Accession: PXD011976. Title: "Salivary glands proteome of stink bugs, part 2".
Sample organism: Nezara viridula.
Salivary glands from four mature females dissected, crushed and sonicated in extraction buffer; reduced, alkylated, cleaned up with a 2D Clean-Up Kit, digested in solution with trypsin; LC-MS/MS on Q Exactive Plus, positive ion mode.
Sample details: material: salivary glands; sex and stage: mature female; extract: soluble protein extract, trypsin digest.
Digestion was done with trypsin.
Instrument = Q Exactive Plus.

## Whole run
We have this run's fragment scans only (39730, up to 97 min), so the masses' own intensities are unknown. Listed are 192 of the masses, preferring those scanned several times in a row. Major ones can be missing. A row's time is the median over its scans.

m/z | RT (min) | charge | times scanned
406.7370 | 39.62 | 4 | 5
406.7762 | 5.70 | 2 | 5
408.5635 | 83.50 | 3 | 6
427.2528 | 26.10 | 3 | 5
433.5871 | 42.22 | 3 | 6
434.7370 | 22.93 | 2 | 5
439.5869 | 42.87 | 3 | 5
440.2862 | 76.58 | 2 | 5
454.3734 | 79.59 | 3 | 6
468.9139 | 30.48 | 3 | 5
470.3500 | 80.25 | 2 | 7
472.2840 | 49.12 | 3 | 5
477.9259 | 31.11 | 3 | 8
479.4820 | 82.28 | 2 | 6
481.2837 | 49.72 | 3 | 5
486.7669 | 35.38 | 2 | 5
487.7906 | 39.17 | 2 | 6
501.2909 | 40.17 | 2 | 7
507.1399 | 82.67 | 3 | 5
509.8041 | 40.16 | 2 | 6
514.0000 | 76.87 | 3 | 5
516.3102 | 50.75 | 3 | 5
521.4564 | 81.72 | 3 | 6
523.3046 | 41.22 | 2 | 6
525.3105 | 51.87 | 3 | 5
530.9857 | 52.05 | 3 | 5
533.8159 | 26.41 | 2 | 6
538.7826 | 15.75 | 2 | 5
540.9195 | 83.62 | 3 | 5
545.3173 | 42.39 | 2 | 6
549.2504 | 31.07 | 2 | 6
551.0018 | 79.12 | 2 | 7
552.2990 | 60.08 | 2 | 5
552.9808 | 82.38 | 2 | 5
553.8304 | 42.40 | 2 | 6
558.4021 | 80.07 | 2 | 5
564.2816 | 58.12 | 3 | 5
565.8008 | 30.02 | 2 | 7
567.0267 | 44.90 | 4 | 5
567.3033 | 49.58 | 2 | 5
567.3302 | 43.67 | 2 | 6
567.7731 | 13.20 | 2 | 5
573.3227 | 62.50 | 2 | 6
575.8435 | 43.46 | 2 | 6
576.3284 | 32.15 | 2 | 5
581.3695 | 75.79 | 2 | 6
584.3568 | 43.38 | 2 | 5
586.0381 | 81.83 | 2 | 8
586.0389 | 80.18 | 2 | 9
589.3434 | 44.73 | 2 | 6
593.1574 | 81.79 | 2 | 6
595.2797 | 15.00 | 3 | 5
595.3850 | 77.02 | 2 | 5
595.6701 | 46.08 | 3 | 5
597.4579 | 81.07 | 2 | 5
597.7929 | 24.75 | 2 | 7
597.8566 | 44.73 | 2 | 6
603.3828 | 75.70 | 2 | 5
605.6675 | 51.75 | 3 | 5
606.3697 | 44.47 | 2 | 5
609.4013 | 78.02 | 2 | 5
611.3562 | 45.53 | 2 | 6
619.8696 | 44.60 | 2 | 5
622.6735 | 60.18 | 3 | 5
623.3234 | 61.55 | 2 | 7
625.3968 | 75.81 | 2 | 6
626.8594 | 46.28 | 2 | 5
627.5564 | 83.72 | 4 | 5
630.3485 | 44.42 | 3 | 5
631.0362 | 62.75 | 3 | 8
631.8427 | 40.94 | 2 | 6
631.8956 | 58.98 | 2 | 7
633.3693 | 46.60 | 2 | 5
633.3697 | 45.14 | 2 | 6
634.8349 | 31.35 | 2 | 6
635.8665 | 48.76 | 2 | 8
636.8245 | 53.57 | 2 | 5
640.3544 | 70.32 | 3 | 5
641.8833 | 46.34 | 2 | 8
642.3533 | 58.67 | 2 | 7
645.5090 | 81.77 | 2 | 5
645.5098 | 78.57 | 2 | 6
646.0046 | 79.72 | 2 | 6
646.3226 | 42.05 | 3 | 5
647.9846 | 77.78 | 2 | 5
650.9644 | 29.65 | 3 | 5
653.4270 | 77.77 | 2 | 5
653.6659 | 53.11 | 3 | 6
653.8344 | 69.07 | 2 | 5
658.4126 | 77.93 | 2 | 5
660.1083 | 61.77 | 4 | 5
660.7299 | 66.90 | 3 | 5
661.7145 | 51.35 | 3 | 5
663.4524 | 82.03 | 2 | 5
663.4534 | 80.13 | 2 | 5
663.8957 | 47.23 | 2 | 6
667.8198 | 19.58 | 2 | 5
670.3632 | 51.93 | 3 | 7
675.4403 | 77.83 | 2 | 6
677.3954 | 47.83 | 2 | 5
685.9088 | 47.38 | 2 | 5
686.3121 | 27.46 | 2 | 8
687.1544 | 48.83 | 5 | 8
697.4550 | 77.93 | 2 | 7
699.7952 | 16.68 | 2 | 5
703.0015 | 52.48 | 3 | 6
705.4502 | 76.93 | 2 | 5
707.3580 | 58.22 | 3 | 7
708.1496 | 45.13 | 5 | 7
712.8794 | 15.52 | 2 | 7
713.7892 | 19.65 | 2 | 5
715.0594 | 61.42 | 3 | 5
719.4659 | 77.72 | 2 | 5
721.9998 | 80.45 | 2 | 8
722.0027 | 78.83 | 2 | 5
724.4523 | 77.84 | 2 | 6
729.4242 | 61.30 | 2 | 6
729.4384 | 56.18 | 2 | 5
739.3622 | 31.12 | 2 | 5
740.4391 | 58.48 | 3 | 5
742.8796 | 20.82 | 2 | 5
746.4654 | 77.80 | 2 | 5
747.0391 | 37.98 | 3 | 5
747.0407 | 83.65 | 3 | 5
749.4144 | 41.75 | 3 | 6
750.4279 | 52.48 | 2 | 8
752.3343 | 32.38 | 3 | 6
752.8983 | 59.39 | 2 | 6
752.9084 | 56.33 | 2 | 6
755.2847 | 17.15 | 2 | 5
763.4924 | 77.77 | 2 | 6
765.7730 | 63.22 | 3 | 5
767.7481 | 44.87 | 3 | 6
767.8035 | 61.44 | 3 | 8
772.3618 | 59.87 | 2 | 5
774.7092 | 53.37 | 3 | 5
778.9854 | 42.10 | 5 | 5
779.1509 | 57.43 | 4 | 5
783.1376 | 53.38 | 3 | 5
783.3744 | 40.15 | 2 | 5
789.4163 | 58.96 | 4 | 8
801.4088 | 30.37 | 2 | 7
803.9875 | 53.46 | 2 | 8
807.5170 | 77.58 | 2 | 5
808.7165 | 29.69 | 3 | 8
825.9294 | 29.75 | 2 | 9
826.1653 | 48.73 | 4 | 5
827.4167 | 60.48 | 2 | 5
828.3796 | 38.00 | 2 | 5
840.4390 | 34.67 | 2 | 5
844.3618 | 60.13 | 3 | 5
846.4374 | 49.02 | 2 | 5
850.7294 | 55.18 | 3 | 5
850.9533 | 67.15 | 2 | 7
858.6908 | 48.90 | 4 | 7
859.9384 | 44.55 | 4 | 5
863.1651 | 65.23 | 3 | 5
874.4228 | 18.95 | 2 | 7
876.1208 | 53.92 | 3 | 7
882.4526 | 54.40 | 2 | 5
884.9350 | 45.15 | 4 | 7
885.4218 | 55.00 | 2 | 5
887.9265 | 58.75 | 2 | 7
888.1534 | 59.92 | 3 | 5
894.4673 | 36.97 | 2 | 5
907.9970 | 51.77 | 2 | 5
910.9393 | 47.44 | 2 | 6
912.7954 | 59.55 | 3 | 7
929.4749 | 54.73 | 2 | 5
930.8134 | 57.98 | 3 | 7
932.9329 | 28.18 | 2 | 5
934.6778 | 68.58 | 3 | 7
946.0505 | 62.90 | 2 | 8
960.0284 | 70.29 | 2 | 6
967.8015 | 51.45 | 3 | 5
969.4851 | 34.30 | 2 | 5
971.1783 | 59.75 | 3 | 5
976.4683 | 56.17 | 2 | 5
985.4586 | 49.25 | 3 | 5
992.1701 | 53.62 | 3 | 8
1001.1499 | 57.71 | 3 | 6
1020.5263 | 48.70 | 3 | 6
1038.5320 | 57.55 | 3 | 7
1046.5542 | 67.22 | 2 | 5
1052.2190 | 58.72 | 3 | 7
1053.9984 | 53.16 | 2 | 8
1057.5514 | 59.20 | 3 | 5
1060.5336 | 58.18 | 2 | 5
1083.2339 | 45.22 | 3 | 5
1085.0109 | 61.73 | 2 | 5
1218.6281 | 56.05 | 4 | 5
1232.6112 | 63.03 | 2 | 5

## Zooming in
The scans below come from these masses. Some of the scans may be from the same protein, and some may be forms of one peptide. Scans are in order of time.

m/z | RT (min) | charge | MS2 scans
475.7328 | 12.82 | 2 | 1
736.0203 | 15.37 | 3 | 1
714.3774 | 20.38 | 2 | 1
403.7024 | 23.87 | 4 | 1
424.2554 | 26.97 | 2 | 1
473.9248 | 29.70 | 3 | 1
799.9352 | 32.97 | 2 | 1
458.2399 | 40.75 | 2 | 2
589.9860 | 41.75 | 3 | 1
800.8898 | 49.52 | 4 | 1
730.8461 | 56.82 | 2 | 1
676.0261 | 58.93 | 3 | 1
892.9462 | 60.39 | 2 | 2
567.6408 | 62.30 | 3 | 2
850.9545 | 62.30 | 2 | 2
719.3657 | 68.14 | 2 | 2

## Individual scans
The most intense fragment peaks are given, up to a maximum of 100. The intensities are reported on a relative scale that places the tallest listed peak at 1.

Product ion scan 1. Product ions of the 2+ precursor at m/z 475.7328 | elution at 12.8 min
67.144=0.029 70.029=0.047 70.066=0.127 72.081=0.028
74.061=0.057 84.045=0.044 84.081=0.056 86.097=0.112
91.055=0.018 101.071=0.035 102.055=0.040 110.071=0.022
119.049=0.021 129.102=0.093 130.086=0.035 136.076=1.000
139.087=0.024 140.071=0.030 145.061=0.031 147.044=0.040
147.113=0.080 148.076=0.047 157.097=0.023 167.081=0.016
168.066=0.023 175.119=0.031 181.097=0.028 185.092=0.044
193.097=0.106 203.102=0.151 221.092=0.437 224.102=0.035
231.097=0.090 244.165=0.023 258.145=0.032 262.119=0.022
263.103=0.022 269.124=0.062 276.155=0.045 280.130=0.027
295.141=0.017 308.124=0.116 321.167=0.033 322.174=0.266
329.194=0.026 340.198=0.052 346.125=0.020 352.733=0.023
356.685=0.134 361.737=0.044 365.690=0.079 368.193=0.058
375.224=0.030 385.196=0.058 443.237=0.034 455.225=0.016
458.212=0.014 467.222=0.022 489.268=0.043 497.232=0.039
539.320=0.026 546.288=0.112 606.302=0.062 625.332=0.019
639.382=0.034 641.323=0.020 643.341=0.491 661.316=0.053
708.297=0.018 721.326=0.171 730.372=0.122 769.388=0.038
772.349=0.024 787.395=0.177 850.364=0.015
Explained peaks:
y1	147.11
y2	276.16
y3	375.22
y4	489.27
y5	546.29
y6	643.34
y6++	322.17
y7	730.37
y7++	365.69
y8	787.40
b2	221.09
b3	308.12
y1-H2O	129.10
y1-NH3	130.09
y2-H2O	258.15
y6-H2O	625.33
y7-H2O++	356.69
y8-H2O	769.39
y8-H2O++	385.20
a2	193.10
a3	280.13
precursor-NH3++	467.22
internal GS	145.06
internal SP-CO	157.10
internal SP-H2O	167.08
internal SP	185.09
internal PGN	269.12
internal PGNV	368.19
internal PGNVE	497.23
immonium P	70.07
immonium V	72.08
immonium E-H2O	84.05
immonium K-NH3	84.08
immonium E	102.06
immonium Y	136.08
Call: YGSPGNVEK
Estimated confidence: confident, 99%
Protein: Importin N-terminal domain-containing protein (NEZAVI_LOCUS779, A0A9P0E1T0)
Probably co-isolated: TEDYNGPR [z=2] - y1 175.12, b2 231.10, y3 329.19, b3 346.13, y4 443.24, y5 606.30, y6 721.33, y7 850.36

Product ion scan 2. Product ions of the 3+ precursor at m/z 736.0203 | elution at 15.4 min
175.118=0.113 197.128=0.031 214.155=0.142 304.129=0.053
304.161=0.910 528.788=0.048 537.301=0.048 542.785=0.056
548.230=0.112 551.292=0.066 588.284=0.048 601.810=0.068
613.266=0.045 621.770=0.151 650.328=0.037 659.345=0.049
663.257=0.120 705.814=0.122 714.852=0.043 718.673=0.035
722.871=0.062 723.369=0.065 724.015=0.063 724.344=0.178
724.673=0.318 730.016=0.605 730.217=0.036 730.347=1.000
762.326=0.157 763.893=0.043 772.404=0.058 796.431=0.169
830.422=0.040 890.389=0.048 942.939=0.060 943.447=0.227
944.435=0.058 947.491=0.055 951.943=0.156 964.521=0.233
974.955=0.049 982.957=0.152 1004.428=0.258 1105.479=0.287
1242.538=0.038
Explained peaks:
y1	175.12
y2	304.16
y4	548.23
y5	663.26
y6	762.33
y7	890.39
y8	1004.43
y9	1105.48
y10	1242.54
y10++	621.77
y12++	705.81
y17++	982.96
b7	796.43
b9	964.52
b10++	551.29
b11++	601.81
b13++	722.87
b14++	772.40
b17++	951.94
y10-NH3++	613.27
b9-NH3	947.49
b10-NH3++	542.79
b12-NH3++	650.33
b14-NH3++	763.89
b17-H2O++	942.94
b17-NH3++	943.45
a2	214.16
precursor-H2O+++	730.02
precursor-NH3+++	730.35
internal PV	197.13
b13++ isotope	723.37
Call: QISDRPVPAHTNQVDEDER
Estimated confidence: confident, 99%
Protein: Importin N-terminal domain-containing protein (NEZAVI_LOCUS779, A0A9P0E1T0)

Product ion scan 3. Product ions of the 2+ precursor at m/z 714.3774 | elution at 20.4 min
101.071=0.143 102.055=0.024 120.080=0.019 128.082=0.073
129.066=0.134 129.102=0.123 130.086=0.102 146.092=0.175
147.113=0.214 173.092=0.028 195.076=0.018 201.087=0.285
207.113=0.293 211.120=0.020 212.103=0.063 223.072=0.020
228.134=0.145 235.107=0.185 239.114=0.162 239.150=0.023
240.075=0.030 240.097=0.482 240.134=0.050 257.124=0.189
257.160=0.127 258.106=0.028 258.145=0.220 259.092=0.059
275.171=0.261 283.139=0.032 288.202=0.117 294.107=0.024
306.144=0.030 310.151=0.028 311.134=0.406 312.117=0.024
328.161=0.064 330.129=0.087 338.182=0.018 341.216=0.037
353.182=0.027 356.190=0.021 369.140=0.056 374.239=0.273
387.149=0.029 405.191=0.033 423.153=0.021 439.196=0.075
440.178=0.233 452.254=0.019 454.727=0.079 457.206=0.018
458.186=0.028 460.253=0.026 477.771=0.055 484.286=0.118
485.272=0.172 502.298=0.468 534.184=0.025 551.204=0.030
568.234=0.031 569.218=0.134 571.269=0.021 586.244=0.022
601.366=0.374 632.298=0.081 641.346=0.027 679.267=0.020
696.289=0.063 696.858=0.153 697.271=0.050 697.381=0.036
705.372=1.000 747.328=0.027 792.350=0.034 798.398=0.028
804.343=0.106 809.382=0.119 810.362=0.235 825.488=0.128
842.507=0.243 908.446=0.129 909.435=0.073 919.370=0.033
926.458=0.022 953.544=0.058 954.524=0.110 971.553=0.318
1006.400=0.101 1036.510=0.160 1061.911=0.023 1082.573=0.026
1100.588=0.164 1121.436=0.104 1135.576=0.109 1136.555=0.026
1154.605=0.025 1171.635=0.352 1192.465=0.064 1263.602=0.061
Explained peaks:
y1	147.11
y2	275.17
y3	374.24
y4	502.30
y5	601.37
y7	842.51
y8	971.55
y9	1100.59
y10	1171.64
b2	257.12
b3	328.16
b4	457.21
b5	586.24
b8	926.46
y1-H2O	129.10
y1-NH3	130.09
y2-H2O	257.16
y2-NH3	258.15
y4-H2O	484.29
y4-NH3	485.27
y7-NH3	825.49
y8-H2O	953.54
y8-NH3	954.52
y8-NH3++	477.77
y9-H2O	1082.57
y10-NH3	1154.61
y11-H2O++	641.35
b2-H2O	239.11
b2-NH3	240.10
b3-H2O	310.15
b3-NH3	311.13
b4-H2O	439.20
b4-NH3	440.18
b5-H2O	568.23
b5-NH3	569.22
b6-H2O	696.29
b6-NH3	697.27
b7-H2O	809.38
b7-NH3	810.36
b8-H2O	908.45
b8-NH3	909.44
b9-H2O	1036.51
b10-H2O	1135.58
b10-NH3	1136.56
a1	101.07
precursor-H2O++	705.37
internal AE-CO	173.09
internal AE	201.09
internal VQ	228.13
internal EQ	258.11
internal EE	259.09
internal AEE-H2O	312.12
internal AEE	330.13
internal QLV	341.22
internal QVQ	356.19
internal EEQ-H2O	369.14
internal EEQ	387.15
internal QAEE	458.19
immonium E	102.06
Call: QQAEEQLVQVQK
Estimated confidence: confident, 99%
Protein: Importin N-terminal domain-containing protein (NEZAVI_LOCUS779, A0A9P0E1T0)

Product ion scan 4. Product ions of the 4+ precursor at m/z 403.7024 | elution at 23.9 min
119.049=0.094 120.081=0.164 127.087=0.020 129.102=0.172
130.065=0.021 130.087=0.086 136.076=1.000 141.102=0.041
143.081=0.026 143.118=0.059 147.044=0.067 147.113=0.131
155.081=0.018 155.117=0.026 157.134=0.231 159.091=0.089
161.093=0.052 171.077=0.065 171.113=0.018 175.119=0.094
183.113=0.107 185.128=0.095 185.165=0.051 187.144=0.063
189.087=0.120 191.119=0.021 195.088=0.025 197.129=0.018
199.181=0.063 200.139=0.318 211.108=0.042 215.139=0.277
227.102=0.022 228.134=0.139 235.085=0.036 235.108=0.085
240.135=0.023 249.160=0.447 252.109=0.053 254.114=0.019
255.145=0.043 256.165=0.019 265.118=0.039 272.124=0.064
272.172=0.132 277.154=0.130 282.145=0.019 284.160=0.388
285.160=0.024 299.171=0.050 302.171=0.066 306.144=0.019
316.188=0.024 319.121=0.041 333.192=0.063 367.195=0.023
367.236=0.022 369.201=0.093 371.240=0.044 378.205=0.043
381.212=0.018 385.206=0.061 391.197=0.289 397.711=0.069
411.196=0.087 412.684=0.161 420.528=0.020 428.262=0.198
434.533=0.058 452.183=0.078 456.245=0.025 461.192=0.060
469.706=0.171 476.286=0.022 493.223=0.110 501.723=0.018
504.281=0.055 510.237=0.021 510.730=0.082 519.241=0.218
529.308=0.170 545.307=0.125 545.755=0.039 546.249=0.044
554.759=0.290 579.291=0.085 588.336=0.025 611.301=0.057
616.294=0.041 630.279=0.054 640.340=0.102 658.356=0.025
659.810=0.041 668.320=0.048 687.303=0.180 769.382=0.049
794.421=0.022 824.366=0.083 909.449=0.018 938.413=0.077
Explained peaks:
y1	147.11
y2	333.19
y3	493.22
y4	630.28
y5	687.30
y6	824.37
y6++	412.68
y7	938.41
y7++	469.71
y8++	519.24
y9++	554.76
y10++	611.30
y11++	668.32
b2	277.15
b3	391.20
b4	504.28
y1-H2O	129.10
y1-NH3	130.09
y7-NH3++	461.19
y8-NH3++	510.73
y9-NH3++	546.25
y11-NH3++	659.81
a2	249.16
a4	476.29
internal AV-CO	143.12
internal LA-CO	157.13
internal AV	171.11
internal LA	185.13
internal HG	195.09
internal IN-CO	200.14
internal IN	228.13
internal NH	252.11
internal NLA	299.17
immonium Y	136.08
immonium W	159.09
Call: YINLAVNHGHC[Carbamidomethyl]WK
Estimated confidence: confident, 99%
Protein: Importin N-terminal domain-containing protein (NEZAVI_LOCUS779, A0A9P0E1T0)

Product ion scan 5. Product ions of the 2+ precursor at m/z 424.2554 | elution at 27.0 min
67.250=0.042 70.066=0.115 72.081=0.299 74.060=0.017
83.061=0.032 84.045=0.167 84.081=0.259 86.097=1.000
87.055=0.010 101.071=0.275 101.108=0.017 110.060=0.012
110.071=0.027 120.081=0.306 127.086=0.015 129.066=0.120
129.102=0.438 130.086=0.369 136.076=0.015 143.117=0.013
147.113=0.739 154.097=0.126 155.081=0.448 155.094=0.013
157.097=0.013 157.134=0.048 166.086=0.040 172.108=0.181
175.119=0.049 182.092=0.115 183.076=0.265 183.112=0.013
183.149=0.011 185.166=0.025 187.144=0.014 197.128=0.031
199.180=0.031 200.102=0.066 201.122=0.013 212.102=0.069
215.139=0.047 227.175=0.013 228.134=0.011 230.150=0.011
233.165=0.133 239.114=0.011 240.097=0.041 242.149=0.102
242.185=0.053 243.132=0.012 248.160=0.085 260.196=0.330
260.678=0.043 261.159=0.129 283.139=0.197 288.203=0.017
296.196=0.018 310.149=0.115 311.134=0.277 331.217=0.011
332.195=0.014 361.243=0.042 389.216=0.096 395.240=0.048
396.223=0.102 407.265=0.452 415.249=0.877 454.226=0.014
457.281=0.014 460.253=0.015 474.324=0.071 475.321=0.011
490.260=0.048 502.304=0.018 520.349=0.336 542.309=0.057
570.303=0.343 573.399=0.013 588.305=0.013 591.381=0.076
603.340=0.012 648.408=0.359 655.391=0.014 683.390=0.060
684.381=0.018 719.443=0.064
Explained peaks:
y1	147.11
y2	260.20
y3	407.27
y4	520.35
y4++	260.68
y5	591.38
y5++	296.20
y6	648.41
y7	719.44
b2	200.10
y1-H2O	129.10
y1-NH3	130.09
y2-H2O	242.19
b2-H2O	182.09
b2-NH3	183.08
b3-H2O	239.11
b3-NH3	240.10
b4-H2O	310.15
b4-NH3	311.13
b6-H2O	570.30
b7-H2O	683.39
a1	101.07
a2	172.11
precursor-H2O++	415.25
internal AG	129.07
internal IF-CO	233.17
internal GAI	242.15
internal IF	261.16
internal AIF	332.20
internal GAIF	389.22
immonium Q-NH3	84.05
immonium K-NH3	84.08
immonium L/I	86.10
immonium K	101.11
immonium F	120.08
Call: QAGAIFLK
Estimated confidence: confident, 99%
Protein: Importin N-terminal domain-containing protein (NEZAVI_LOCUS779, A0A9P0E1T0)

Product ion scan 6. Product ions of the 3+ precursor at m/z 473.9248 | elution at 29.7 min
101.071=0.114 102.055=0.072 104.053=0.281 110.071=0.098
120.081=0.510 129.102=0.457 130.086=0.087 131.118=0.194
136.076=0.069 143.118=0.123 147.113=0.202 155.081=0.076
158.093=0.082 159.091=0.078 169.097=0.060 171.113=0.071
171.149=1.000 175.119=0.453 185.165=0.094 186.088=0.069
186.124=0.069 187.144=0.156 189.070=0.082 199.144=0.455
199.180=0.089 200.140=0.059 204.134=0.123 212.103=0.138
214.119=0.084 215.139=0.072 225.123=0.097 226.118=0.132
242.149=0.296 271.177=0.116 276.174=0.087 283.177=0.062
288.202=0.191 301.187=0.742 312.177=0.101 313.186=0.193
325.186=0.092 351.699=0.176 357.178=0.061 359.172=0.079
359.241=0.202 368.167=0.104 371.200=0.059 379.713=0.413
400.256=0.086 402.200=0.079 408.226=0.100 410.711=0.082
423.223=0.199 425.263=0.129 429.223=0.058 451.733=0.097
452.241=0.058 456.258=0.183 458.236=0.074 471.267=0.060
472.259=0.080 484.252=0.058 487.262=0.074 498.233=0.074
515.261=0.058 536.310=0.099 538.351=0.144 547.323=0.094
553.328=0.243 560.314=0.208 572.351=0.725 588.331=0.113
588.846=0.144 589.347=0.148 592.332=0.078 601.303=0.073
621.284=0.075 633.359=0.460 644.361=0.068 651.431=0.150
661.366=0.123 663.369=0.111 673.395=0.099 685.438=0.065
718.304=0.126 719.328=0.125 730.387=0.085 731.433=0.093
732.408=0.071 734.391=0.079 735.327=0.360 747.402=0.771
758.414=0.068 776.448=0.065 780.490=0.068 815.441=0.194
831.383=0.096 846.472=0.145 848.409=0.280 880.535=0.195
Explained peaks:
y1	175.12
y2	288.20
y3	359.24
y5	572.35
y6	685.44
b2	276.17
b5	621.28
b6	735.33
b6++	368.17
b7	848.41
y1-NH3	158.09
y2-NH3	271.18
y4-NH3	456.26
b6-NH3	718.30
b7-NH3	831.38
internal ENL	357.18
immonium E	102.06
immonium F	120.08
Call: FKSEENLVNALR
Estimated confidence: confident, 99%
Protein: Importin N-terminal domain-containing protein (NEZAVI_LOCUS779, A0A9P0E1T0)
Probably co-isolated: VVNPLFEK [z=2] - y1 147.11, b2 199.14, b3 313.19, y3 423.22, y4 536.31, y5 633.36, y6 747.40, y7 846.47

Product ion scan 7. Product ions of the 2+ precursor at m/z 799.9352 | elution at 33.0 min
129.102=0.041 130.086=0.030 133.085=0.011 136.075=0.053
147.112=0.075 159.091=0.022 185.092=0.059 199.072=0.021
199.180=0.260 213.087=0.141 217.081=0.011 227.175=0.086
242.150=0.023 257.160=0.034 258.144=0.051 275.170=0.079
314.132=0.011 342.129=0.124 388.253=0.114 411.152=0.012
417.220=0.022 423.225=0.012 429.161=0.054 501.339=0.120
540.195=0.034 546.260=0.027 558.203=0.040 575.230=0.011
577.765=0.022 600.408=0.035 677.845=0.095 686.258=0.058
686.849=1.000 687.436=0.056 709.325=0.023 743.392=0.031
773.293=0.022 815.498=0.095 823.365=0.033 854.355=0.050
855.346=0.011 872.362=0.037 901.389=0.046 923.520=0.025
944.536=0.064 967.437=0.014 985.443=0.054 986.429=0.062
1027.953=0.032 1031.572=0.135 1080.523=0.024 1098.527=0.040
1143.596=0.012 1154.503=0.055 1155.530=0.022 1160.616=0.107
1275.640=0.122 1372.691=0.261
Explained peaks:
y1	147.11
y2	275.17
y3	388.25
y4	501.34
y5	600.41
y6	687.44
y7	815.50
y8	944.54
y9	1031.57
y10	1160.62
y11	1275.64
y12	1372.69
y12++	686.85
y13++	743.39
b2	227.18
b10	1098.53
y1-H2O	129.10
y1-NH3	130.09
y2-H2O	257.16
y2-NH3	258.14
y10-NH3	1143.60
y12-H2O++	677.85
b10-H2O	1080.52
a2	199.18
internal PD-CO	185.09
internal ES-H2O	199.07
internal PD	213.09
internal ES	217.08
internal LQ	242.15
internal PDE	342.13
internal PDES	429.16
internal PDESE	558.20
internal PDESEQ	686.26
Call: LLPDESEQSVLLQK
Estimated confidence: confident, 99%
Protein: Importin N-terminal domain-containing protein (NEZAVI_LOCUS779, A0A9P0E1T0)

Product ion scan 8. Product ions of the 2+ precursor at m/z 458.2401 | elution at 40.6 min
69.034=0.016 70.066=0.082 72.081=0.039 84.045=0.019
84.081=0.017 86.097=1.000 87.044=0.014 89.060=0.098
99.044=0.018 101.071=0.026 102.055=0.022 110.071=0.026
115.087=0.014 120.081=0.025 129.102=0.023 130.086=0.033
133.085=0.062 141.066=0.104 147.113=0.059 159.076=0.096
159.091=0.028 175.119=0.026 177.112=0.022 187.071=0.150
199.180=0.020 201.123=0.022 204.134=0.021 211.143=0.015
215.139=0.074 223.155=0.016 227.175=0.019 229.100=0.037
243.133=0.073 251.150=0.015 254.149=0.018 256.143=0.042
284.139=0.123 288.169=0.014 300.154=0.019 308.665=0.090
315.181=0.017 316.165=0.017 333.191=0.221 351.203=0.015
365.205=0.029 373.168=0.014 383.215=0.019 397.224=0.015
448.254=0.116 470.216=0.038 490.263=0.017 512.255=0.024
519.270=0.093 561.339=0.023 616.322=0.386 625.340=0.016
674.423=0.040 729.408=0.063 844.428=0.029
Explained peaks:
y1	147.11
y2	333.19
y3	519.27
y4	616.32
y4++	308.67
y5	729.41
y5++	365.21
y6	844.43
b2	187.07
b3	300.15
y1-H2O	129.10
y1-NH3	130.09
y2-H2O	315.18
y2-NH3	316.17
a2	159.08
internal LP	211.14
internal PW-CO	256.14
internal PW	284.14
internal LPW	397.22
internal PWW	470.22
immonium P	70.07
immonium K-NH3	84.08
immonium L/I	86.10
immonium W	159.09
Call: ADLPWWK
Estimated confidence: confident, 99%
Protein: Importin N-terminal domain-containing protein (NEZAVI_LOCUS779, A0A9P0E1T0)

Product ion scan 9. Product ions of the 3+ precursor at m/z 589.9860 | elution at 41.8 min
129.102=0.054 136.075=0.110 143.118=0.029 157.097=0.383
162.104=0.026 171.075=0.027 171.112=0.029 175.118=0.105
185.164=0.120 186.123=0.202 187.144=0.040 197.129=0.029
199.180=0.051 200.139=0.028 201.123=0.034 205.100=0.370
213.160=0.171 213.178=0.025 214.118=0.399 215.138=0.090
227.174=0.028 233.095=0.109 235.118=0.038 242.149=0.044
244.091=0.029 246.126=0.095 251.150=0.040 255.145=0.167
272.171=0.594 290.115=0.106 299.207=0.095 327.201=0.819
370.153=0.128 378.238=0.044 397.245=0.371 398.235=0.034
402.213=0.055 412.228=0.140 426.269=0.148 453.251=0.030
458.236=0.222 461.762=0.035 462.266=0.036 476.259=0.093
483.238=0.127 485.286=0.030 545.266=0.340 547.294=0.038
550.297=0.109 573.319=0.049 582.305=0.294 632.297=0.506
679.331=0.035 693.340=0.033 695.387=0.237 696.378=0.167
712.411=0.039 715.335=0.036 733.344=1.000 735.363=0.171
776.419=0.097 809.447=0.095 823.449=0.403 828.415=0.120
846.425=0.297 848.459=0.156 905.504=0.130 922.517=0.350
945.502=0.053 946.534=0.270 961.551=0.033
Explained peaks:
y1	175.12
y2	272.17
y4	458.24
y5	545.27
y6	632.30
y7	733.34
y8	846.43
y9	945.50
b2	233.10
b3	370.15
b4	483.24
b5	582.31
b6	695.39
b7	823.45
b7++	412.23
b8	922.52
b8++	461.76
y2-NH3	255.15
y7-H2O	715.34
y8-H2O	828.42
b8-NH3++	453.25
a2	205.10
internal LV-CO	185.16
internal LT-CO	187.14
internal LT-H2O	197.13
internal LV	213.16
internal LT	215.14
internal LQ	242.15
internal HL	251.15
b8++ isotope	462.27
Call: TMHLVLQVLTSSGEPR
Estimated confidence: confident, 99%
Protein: Importin N-terminal domain-containing protein (NEZAVI_LOCUS779, A0A9P0E1T0)

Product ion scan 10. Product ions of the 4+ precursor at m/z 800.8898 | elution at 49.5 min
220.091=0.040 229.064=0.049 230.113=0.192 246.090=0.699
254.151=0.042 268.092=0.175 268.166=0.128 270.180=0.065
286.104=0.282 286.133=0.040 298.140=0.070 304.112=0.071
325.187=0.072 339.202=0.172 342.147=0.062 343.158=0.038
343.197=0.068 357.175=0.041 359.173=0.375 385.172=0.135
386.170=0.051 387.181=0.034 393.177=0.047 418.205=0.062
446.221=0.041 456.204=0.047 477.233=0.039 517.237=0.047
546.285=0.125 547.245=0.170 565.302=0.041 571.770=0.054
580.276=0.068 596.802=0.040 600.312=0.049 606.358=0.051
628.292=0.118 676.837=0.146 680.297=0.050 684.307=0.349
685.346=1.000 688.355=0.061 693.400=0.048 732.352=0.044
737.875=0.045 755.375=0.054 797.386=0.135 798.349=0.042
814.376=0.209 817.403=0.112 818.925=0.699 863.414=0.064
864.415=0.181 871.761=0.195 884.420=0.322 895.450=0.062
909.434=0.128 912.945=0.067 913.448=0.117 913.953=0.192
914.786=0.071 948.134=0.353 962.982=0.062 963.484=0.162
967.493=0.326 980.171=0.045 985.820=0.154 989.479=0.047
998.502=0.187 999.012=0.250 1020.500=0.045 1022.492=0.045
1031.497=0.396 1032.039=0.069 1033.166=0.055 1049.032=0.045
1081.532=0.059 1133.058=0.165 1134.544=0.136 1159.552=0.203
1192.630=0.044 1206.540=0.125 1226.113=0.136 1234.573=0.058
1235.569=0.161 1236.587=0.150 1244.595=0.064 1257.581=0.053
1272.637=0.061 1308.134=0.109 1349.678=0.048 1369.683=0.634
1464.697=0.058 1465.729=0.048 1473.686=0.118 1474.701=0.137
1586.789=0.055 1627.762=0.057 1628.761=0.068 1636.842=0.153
Explained peaks:
y3	418.21
y4	547.25
y5	684.31
y6	797.39
y7	884.42
y8	1031.50
y9	1159.55
y9++	580.28
y9+++	387.18
y10	1272.64
y11	1369.68
y11++	685.35
y14	1636.84
y14++	818.93
y14+++	546.29
y17++	967.49
y20+++	755.38
y21+++	817.40
y22+++	871.76
y24+++	948.13
y25+++	985.82
b2	246.09
b3	359.17
y9-NH3++	571.77
y11-NH3++	676.84
y12-NH3	1465.73
b2-NH3	229.06
b3-NH3	342.15
internal TQ	230.11
internal PGL	268.17
internal PAE	298.14
internal ITQ-H2O	325.19
internal PLQ	339.20
internal ITQ	343.20
internal TQY	393.18
internal WSDK	517.24
internal PGLPLQ	606.36
Call: NMITQYWSDKPAEPGLPLQFSLHEQDR
Estimated confidence: confident, 99%
Protein: Importin N-terminal domain-containing protein (NEZAVI_LOCUS779, A0A9P0E1T0)

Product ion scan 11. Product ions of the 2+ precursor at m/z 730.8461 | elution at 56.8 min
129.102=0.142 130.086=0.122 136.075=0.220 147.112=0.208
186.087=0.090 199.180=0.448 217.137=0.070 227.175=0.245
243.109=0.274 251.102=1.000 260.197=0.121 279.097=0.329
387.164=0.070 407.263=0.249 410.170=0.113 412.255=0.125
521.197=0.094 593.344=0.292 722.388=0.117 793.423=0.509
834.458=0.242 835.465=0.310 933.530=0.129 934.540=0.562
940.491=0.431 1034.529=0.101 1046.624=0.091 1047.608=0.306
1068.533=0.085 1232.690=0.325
Explained peaks:
y1	147.11
y2	260.20
y3	407.26
y4	593.34
y5	722.39
y6	793.42
y7	940.49
b2	279.10
b4	521.20
y1-H2O	129.10
y1-NH3	130.09
a2	251.10
internal NQ	243.11
internal AEW	387.16
immonium Y	136.08
Call: DYNQFAEWFLK
Estimated confidence: confident, 99%
Protein: Importin N-terminal domain-containing protein (NEZAVI_LOCUS779, A0A9P0E1T0)

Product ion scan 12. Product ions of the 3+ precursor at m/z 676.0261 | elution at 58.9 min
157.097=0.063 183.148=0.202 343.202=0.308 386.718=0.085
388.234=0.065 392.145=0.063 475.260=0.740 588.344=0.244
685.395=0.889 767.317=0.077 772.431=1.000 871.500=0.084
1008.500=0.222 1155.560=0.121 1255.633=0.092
Explained peaks:
y4	388.23
y5	475.26
y6	588.34
y7	685.40
y7++	343.20
y8	772.43
y8++	386.72
y9	871.50
b8	1008.50
b9	1155.56
internal FED	392.15
Call: IKFDIFEDFVSPISAAAR
Estimated confidence: fairly confident, 90%
Protein: Importin N-terminal domain-containing protein (NEZAVI_LOCUS779, A0A9P0E1T0)

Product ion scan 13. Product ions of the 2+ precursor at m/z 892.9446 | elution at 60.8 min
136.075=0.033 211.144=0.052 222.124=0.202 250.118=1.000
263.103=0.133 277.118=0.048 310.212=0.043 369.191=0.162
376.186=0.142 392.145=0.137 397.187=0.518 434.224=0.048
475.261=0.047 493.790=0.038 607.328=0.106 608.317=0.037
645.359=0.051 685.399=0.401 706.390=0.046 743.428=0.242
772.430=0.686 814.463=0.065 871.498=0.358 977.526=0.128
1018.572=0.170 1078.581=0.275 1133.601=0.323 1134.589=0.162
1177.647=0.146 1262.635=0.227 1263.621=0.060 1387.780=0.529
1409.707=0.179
Against scan 12, the neutral mass is about 241.18 Da lighter. Shared peaks include that scan's y5, y7, y8 and y9.
Explained peaks:
y5	475.26
y7	685.40
y8	772.43
y9	871.50
y10	1018.57
y11	1133.60
y12	1262.64
y13	1409.71
b2	263.10
b3	376.19
internal FED	392.15
Call: FDIFEDFVSPISAAAR
Estimated confidence: confident, 99%
Protein: Importin N-terminal domain-containing protein (NEZAVI_LOCUS779, A0A9P0E1T0)

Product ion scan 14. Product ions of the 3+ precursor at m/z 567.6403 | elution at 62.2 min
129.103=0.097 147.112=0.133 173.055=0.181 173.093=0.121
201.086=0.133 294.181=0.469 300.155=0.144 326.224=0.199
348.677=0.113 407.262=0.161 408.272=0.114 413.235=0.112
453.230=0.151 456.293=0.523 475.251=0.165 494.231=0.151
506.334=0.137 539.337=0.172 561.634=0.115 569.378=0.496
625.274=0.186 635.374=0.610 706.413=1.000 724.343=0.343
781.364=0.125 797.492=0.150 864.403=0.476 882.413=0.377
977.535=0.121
Explained peaks:
y1	147.11
y2	294.18
y3	407.26
y4	506.33
y5	635.37
y6	706.41
b2	173.06
b5	494.23
b6	625.27
b7	724.34
b8	781.36
b9	882.41
y1-H2O	129.10
b9-H2O	864.40
precursor-H2O+++	561.63
internal AE-CO	173.09
internal AE	201.09
internal AEV	300.16
internal LAEV	413.24
internal ALHM	453.23
Call: DGALHMVGTLAEVLFK
Estimated confidence: confident, 99%
Protein: Importin N-terminal domain-containing protein (NEZAVI_LOCUS779, A0A9P0E1T0)

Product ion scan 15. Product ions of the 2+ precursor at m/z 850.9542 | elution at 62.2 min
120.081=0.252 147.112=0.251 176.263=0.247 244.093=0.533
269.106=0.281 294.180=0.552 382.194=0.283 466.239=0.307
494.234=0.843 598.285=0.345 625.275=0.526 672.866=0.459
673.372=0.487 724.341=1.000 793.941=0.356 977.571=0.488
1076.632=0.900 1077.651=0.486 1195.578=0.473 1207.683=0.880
The same neutral mass as scan 14, in a different charge state and at about the same time. Recurring here: that scan's b5, b6, b7, y1 and y2.
Explained peaks:
y1	147.11
y2	294.18
y9	977.57
y10	1076.63
y11	1207.68
y12++	672.87
b3	244.09
b5	494.23
b6	625.28
b7	724.34
b12	1195.58
b12++	598.29
a5	466.24
internal HM	269.11
immonium F	120.08
y12++ isotope	673.37
Call: DGALHMVGTLAEVLFK
Estimated confidence: confident, 99%
Protein: Importin N-terminal domain-containing protein (NEZAVI_LOCUS779, A0A9P0E1T0)

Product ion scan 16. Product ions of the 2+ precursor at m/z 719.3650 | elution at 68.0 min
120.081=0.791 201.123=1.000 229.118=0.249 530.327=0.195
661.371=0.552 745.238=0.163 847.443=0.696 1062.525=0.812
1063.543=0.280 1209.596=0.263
Explained peaks:
y4	530.33
y5	661.37
y6	847.44
y8	1062.53
y9	1209.60
b2	229.12
a2	201.12
immonium F	120.08
Call: DIFSQWMEILR
Estimated confidence: confident, 99%
Protein: Importin N-terminal domain-containing protein (NEZAVI_LOCUS779, A0A9P0E1T0)

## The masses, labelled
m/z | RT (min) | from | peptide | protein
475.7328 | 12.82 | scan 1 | YGSPGNVEK | Importin N-terminal domain-containing protein (A0A9P0E1T0)
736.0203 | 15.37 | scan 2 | QISDRPVPAHTNQVDEDER | Importin N-terminal domain-containing protein (A0A9P0E1T0)
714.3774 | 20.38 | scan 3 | QQAEEQLVQVQK | Importin N-terminal domain-containing protein (A0A9P0E1T0)
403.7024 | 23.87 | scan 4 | YINLAVNHGHC[Carbamidomethyl]WK | Importin N-terminal domain-containing protein (A0A9P0E1T0)
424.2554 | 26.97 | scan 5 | QAGAIFLK | Importin N-terminal domain-containing protein (A0A9P0E1T0)
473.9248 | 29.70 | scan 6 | FKSEENLVNALR | Importin N-terminal domain-containing protein (A0A9P0E1T0)
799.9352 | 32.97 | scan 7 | LLPDESEQSVLLQK | Importin N-terminal domain-containing protein (A0A9P0E1T0)
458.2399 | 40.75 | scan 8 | ADLPWWK | Importin N-terminal domain-containing protein (A0A9P0E1T0)
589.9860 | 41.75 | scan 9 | TMHLVLQVLTSSGEPR | Importin N-terminal domain-containing protein (A0A9P0E1T0)
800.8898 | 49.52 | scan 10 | NMITQYWSDKPAEPGLPLQFSLHEQDR | Importin N-terminal domain-containing protein (A0A9P0E1T0)
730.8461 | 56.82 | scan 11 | DYNQFAEWFLK | Importin N-terminal domain-containing protein (A0A9P0E1T0)
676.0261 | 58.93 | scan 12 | IKFDIFEDFVSPISAAAR | Importin N-terminal domain-containing protein (A0A9P0E1T0)
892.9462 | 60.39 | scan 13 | FDIFEDFVSPISAAAR | Importin N-terminal domain-containing protein (A0A9P0E1T0)
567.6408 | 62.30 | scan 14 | DGALHMVGTLAEVLFK | Importin N-terminal domain-containing protein (A0A9P0E1T0)
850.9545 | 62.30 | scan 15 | DGALHMVGTLAEVLFK | Importin N-terminal domain-containing protein (A0A9P0E1T0)
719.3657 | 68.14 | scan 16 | DIFSQWMEILR | Importin N-terminal domain-containing protein (A0A9P0E1T0)

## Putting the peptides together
- Scans 1, 2, 3, 4, 5, 6, 7, 8, 9, 10, 11, 12, 13, 14, 15 and 16: 15 peptides of Importin N-terminal domain-containing protein (NEZAVI_LOCUS779, A0A9P0E1T0). These scans cover residues 20-31, 54-88, 188-201, 223-259, 275-294, 328-340, 378-395, 411-426, 429-444 and 487-498 of its 1056 residues.